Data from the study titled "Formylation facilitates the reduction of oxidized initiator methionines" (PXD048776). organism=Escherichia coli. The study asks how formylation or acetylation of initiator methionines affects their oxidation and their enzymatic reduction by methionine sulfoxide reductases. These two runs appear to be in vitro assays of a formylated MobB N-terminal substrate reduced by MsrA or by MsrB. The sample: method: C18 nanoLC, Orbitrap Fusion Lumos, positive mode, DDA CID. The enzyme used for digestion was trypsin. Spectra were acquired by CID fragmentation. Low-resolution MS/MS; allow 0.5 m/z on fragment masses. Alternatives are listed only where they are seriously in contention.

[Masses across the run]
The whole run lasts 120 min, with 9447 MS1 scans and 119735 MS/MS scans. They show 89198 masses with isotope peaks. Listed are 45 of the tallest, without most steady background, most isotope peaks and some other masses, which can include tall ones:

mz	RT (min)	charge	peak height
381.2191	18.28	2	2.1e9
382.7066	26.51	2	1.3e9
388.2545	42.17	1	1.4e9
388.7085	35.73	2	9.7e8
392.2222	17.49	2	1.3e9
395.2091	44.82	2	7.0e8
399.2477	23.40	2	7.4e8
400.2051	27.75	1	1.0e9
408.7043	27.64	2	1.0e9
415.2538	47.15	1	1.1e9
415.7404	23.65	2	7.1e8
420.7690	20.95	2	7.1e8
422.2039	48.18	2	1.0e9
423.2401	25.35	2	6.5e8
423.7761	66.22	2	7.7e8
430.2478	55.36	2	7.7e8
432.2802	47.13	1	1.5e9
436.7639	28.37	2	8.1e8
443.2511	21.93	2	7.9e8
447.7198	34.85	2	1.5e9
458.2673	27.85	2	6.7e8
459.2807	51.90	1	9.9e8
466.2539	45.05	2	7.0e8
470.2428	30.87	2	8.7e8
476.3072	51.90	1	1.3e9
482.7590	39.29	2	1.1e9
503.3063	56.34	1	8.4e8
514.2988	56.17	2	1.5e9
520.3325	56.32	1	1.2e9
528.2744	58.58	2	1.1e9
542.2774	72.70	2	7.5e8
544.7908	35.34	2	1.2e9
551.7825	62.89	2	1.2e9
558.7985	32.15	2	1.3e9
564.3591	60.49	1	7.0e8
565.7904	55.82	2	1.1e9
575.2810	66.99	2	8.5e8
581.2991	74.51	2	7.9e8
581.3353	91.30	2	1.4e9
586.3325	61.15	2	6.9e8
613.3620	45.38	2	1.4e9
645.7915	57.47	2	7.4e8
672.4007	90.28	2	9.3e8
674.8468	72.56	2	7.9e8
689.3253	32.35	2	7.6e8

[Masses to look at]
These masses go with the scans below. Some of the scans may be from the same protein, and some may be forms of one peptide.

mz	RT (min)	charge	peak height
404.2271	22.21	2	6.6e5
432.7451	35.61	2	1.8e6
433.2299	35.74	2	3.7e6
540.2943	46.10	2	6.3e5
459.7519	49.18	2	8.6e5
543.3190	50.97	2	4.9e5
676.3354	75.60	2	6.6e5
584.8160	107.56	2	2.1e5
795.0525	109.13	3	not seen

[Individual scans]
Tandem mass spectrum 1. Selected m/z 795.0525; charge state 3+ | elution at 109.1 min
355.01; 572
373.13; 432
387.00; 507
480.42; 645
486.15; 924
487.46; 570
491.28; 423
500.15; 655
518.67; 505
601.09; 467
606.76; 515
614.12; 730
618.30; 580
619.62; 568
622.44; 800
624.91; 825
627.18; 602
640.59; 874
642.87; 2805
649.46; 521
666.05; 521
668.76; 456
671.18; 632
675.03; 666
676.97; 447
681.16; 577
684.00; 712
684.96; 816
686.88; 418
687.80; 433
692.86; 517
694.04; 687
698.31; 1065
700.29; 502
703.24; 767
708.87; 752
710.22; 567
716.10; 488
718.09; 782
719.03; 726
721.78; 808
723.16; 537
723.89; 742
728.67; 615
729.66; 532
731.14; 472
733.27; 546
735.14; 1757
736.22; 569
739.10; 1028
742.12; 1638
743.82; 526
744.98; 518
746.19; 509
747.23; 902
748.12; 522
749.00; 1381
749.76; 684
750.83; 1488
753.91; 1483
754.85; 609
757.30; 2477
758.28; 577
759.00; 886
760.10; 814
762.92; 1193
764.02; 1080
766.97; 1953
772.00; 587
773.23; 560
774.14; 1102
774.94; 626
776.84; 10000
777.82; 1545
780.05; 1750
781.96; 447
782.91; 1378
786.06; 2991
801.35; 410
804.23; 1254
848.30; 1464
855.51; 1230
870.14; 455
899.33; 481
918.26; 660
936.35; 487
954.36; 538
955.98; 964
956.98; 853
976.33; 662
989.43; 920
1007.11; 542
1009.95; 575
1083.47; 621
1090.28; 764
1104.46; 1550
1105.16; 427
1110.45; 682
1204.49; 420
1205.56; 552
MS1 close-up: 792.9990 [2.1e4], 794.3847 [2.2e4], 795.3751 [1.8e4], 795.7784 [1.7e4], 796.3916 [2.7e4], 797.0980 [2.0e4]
Ion assignments:
757.30: y11^2
622.44: y14^3 +LTH
721.78: b12^2
786.06: b13^2 +Q
1104.46: b18^2
776.84: b13-18^2
Interpretation: ESSLTLTHEQRC[Carbamidomethyl]QVC[Carbamidomethyl]HQLR isolated at M+1 (25%)

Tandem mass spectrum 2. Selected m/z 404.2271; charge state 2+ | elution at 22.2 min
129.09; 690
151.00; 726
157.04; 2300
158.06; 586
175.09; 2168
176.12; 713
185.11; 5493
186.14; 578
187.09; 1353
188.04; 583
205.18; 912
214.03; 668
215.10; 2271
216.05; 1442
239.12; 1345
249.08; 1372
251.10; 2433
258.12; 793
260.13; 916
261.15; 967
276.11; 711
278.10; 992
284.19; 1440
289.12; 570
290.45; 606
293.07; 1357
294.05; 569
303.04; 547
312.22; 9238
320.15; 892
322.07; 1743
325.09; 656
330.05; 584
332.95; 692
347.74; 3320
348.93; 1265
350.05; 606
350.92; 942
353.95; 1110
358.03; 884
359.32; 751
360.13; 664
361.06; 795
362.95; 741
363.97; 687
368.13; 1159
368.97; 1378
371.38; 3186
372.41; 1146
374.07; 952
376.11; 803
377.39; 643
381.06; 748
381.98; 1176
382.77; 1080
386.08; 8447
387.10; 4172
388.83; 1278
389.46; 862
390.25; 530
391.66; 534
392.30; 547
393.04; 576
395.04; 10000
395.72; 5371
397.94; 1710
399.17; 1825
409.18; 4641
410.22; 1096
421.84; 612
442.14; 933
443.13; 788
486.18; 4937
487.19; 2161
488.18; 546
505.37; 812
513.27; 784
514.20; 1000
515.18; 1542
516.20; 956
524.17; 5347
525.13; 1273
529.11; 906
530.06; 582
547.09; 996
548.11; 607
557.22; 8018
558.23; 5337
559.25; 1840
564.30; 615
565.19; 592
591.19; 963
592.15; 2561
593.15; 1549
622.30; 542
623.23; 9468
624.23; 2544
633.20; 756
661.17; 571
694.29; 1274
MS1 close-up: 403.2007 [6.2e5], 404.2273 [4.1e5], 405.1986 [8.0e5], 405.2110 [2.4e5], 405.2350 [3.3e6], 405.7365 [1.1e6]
Ion assignments:
175.09: y1 +R
312.22: y2 +H
409.18: y3 +P
524.17: y4 +D
623.23: y5 +V
694.29: y6 +A
347.74: y6^2
185.11: b2 +LA
284.19: b3 +V
399.17: b4 +D
633.20: b6 +PH
157.04: y1-18 or a2
395.04: prec-18^2
410.22: y3 isotope
525.13: y4 isotope
624.23: y5 isotope
Interpretation: LAVDPHR (99%)

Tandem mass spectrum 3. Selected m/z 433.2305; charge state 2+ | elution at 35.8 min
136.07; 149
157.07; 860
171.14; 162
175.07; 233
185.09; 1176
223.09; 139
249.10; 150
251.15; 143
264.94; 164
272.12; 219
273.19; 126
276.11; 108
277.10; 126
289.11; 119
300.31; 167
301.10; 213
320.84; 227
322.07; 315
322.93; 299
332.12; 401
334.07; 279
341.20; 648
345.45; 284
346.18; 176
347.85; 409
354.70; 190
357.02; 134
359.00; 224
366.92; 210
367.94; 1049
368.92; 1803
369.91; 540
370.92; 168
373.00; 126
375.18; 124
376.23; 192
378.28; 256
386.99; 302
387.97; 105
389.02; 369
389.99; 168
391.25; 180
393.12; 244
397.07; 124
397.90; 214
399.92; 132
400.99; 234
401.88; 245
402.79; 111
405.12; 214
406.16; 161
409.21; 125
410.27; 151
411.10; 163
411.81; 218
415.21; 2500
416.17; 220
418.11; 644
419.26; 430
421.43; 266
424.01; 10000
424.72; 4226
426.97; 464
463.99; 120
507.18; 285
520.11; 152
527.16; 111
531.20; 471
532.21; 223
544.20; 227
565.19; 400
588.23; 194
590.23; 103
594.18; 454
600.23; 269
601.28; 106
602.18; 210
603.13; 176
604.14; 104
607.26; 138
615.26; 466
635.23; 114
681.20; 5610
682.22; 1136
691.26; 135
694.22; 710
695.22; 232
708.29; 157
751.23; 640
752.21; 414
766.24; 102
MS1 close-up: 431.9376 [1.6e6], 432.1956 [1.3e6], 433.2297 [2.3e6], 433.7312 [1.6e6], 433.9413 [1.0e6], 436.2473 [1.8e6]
Ion assignments:
175.07: y1 +R
322.07: y2 +F
393.12: y3 +A
507.18: y4 +N
594.18: y5 +S
681.20: y6 +S
185.09: b2 +AL
272.12: b3 +S
359.00: b4 +S
544.20: b6 +NA
157.07: a2 or y1-18
424.01: prec-18^2
682.22: y6 isotope
Interpretation: ALSSNAFR (99%)

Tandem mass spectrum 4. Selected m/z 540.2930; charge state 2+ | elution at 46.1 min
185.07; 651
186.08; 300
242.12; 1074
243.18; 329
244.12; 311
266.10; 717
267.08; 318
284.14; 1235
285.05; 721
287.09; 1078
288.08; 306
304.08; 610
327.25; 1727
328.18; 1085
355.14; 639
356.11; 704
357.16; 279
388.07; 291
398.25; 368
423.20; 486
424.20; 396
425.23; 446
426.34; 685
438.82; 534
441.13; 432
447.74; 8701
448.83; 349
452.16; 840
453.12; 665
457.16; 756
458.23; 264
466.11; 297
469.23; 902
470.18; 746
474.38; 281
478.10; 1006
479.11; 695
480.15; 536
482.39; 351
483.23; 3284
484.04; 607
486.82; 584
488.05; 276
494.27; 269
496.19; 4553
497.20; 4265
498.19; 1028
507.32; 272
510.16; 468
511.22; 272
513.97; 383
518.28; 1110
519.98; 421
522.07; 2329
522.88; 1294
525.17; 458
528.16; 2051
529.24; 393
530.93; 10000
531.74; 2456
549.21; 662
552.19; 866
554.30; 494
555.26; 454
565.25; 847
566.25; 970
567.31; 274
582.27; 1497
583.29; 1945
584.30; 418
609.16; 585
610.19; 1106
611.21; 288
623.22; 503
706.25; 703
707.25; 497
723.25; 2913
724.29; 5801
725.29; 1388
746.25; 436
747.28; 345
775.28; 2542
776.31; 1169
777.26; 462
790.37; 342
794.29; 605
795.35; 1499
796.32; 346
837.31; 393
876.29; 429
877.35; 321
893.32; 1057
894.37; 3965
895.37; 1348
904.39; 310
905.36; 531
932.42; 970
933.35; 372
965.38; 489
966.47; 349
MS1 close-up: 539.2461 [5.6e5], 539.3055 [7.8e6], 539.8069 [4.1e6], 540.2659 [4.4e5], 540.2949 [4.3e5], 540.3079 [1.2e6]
Ion assignments:
583.29: y4
795.35: y6 +DP
894.37: y7 +V
447.74: y7^2
965.38: y8 +A
483.23: y8^2
185.07: b2 +LA
284.14: b3 +V
496.19: b5 +DP
904.39: b8 +HRD
565.25: y4-18
566.25: y4-17
266.10: b3-18
530.93: prec-18^2
567.31: y4-17 isotope
584.30: y4 isotope
796.32: y6 isotope
895.37: y7 isotope
966.47: y8 isotope
Interpretation: LAVDPHRDR isolated at M+1 (90%)

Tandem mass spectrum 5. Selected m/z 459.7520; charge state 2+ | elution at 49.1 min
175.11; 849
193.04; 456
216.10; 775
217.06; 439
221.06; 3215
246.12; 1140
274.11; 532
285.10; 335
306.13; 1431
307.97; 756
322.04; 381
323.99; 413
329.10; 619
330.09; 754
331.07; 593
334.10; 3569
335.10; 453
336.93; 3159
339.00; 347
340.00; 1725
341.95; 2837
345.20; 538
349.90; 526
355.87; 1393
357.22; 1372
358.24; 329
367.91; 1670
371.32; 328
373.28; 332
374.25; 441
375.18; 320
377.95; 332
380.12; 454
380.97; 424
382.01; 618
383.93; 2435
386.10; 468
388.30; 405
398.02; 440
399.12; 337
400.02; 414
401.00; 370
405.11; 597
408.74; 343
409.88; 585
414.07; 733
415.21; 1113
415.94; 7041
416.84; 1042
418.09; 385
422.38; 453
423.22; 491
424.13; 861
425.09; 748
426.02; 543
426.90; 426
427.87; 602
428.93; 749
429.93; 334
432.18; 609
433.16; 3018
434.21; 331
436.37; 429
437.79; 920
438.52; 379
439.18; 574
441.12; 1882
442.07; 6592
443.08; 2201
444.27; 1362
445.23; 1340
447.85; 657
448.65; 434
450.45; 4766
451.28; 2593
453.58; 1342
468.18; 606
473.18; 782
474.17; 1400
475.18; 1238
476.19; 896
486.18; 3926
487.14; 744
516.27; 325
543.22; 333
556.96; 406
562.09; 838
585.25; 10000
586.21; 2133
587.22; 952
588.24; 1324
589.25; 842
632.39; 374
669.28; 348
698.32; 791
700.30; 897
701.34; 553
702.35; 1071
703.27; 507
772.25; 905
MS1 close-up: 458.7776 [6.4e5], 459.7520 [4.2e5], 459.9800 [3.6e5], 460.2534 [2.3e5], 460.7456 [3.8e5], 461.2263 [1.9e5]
Ion assignments:
357.22: y3 +PLK
486.18: y4 +E
585.25: y5 +V
698.32: y6 +L
221.06: b2 +M[Dioxidation]G
334.10: b3 +L
433.16: b4 +V
562.09: b5 +E
772.25: b7 +PL
415.21: b4-18
193.04: a2
306.13: a3
450.45: prec-18^2
358.24: y3 isotope
434.21: b4 isotope
487.14: y4 isotope
586.21: y5 isotope
Interpretation: M[Dioxidation]GLVEPLK (90%)

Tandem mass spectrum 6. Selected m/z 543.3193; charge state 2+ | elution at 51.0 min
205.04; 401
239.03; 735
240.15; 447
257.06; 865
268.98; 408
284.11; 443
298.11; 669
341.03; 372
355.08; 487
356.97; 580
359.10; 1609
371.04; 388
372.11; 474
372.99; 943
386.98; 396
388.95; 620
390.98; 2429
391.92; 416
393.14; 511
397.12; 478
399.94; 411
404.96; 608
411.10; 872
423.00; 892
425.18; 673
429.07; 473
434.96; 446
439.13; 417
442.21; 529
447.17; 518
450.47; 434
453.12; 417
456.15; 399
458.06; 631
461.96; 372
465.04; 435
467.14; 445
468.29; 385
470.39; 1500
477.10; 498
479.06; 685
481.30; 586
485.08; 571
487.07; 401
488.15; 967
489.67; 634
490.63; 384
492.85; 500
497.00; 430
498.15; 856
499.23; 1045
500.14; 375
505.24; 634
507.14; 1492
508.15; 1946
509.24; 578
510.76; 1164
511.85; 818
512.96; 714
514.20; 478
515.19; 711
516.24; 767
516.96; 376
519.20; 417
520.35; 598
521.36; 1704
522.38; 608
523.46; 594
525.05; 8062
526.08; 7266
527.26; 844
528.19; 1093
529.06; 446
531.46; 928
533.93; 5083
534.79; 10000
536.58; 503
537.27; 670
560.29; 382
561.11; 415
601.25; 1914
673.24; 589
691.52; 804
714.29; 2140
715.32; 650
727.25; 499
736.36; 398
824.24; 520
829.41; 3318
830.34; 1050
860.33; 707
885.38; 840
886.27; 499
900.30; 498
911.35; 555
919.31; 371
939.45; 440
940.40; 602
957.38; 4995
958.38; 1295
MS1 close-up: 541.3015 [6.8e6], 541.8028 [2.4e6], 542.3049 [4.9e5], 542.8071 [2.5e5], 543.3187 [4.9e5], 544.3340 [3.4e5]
Ion assignments:
359.10: y3 +AIR
488.15: y4 +E
601.25: y5 +L
714.29: y6 +I
829.41: y7 +D
957.38: y8 +Q
257.06: b2 +KQ
372.11: b3 +D
485.08: b4 +I
727.25: b6 +LE
911.35: b8 +AI
939.45: y8-18
940.40: y8-17
239.03: b2-18
355.08: b3-17
467.14: b4-18
533.93: prec-18^2
715.32: y6 isotope
830.34: y7 isotope
958.38: y8 isotope
Interpretation: KQDILEAIR (99%)

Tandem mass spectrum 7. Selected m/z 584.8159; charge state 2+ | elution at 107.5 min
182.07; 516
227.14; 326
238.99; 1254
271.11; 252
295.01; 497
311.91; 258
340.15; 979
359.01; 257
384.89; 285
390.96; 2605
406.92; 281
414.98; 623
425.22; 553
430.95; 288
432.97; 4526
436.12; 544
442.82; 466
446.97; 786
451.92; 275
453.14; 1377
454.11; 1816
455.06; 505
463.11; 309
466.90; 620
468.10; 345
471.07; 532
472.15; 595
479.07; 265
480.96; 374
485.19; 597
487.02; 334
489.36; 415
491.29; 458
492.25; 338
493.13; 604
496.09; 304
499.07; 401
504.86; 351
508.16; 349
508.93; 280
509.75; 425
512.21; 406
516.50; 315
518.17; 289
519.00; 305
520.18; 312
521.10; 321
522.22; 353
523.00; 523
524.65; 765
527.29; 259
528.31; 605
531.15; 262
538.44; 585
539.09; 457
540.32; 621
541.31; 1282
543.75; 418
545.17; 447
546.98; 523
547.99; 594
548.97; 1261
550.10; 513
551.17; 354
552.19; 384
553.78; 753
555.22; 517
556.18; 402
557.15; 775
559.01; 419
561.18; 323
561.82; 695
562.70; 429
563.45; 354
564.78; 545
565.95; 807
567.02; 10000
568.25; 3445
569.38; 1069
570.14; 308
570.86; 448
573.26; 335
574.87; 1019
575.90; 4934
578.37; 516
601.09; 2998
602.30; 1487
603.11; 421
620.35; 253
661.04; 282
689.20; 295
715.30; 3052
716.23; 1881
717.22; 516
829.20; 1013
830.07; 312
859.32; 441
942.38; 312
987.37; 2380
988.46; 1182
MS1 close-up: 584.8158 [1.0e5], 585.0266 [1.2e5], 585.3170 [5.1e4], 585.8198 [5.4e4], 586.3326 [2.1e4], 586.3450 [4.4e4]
Ion assignments:
454.11: y4
601.09: y5 +F
829.20: y7 +LD
942.38: y8 +I
227.14: b2 +IL
340.15: b3 +I
453.14: b4 +L
715.30: b6 +DF
859.32: b8 +GS
987.37: b9 +Q
425.22: a4
575.90: prec-18^2
455.06: y4 isotope
830.07: y7 isotope
988.46: b9 isotope
Interpretation: ILILDFGSQY (99%)

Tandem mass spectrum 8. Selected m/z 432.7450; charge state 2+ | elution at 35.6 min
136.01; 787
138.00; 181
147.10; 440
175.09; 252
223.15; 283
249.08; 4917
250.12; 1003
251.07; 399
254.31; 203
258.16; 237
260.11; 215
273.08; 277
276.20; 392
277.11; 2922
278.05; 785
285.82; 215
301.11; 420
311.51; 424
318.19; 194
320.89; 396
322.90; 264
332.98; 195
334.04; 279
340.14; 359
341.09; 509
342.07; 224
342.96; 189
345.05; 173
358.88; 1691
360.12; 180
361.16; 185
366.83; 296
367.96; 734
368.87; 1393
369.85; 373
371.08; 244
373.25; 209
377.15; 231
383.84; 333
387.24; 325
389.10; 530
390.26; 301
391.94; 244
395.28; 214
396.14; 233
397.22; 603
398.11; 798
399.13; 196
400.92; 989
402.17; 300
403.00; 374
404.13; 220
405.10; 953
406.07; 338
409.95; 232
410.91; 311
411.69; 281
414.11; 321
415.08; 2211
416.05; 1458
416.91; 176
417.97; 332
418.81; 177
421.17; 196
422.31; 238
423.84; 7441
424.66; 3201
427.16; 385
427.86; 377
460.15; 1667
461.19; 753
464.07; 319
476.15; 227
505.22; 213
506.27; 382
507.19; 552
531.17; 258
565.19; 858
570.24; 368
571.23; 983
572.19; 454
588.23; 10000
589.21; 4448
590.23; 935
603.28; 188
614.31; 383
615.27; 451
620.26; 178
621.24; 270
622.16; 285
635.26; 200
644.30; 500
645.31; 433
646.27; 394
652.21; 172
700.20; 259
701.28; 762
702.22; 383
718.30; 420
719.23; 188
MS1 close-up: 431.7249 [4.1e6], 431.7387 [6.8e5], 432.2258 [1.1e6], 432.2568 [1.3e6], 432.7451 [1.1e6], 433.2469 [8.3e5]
Ion assignments:
147.10: y1 +K
389.10: y3 +IE
460.15: y4 +A
588.23: y5 +Q
277.11: b2 +YL
405.10: b3 +Q
476.15: b4 +A
718.30: b6 +IE
570.24: y5-18
249.08: a2
377.15: a3
571.23: b5-18 or y5-17
423.84: prec-18^2
406.07: b3 isotope
719.23: b6 isotope
Interpretation: YLQAIEK (99%)

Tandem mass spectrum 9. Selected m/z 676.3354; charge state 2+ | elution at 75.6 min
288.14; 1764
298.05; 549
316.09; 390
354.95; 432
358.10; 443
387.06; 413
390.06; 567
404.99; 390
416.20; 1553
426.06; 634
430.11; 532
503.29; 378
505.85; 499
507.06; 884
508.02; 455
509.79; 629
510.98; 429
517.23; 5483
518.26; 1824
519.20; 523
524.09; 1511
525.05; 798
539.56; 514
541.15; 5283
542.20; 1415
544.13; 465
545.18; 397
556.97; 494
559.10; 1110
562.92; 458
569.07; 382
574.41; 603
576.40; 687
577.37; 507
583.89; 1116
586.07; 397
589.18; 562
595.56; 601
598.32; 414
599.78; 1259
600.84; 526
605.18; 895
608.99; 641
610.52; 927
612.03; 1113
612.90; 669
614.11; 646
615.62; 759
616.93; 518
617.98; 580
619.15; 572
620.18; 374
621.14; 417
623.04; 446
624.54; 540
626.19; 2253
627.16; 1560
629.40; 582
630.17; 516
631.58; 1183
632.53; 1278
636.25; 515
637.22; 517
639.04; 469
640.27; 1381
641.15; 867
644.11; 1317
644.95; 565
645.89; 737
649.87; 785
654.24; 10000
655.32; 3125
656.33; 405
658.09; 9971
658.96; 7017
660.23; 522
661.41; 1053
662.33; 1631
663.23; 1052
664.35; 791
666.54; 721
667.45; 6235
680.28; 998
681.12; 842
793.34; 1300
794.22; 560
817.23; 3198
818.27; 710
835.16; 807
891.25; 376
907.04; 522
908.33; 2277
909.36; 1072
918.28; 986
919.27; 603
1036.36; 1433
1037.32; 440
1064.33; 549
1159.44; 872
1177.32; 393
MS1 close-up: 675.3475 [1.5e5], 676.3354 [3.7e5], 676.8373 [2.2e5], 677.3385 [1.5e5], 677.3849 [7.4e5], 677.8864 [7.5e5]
Ion assignments:
288.14: y2 +LR
416.20: y3 +Q
517.23: y4 +T
680.28: y5 +Y
793.34: y6 +I
908.33: y7 +D
1036.36: y8 +Q
316.09: b2 +EW
559.10: b4 +QD
835.16: b6 +IY
1064.33: b8 +TQ
662.33: y5-18
298.05: b2-18
426.06: b3-18
541.15: b4-18
654.24: b5-18
817.23: b6-18
918.28: b7-18
1159.44: b9-18
667.45: prec-18^2
518.26: y4 isotope
655.32: b5-18 isotope
794.22: y6 isotope
909.36: y7 isotope
1037.32: y8 isotope
Interpretation: EWQDIYTQLR (99%)

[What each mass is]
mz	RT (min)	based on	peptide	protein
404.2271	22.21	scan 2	LAVDPHR	hrpA
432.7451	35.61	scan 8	YLQAIEK	hrpA
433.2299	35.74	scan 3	ALSSNAFR	hrpA
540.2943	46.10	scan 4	LAVDPHRDR isolated at M+1	hrpA
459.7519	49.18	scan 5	M[Dioxidation]GLVEPLK	guaA
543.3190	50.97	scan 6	KQDILEAIR	hrpA
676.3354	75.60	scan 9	EWQDIYTQLR	hrpA
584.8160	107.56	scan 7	ILILDFGSQY	guaA
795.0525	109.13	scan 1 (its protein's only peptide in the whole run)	ESSLTLTHEQRC[Carbamidomethyl]QVC[Carbamidomethyl]HQLR isolated at M+1 (only a guess)	paaK, if the peptide is right (rests on one peptide)

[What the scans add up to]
- Scans 2, 3, 4, 6, 8 and 9: 6 peptides of ATP-dependent RNA helicase HrpA (hrpA, P43329). These scans cover residues 83-91, 571-578, 593-602, 1212-1218 and 1223-1231 of its 1300 residues.
- Scans 5 and 7: 2 peptides of GMP synthase [glutamine-hydrolyzing] (guaA, P64295). These scans cover residues 10-19 and 370-377 of its 525 residues.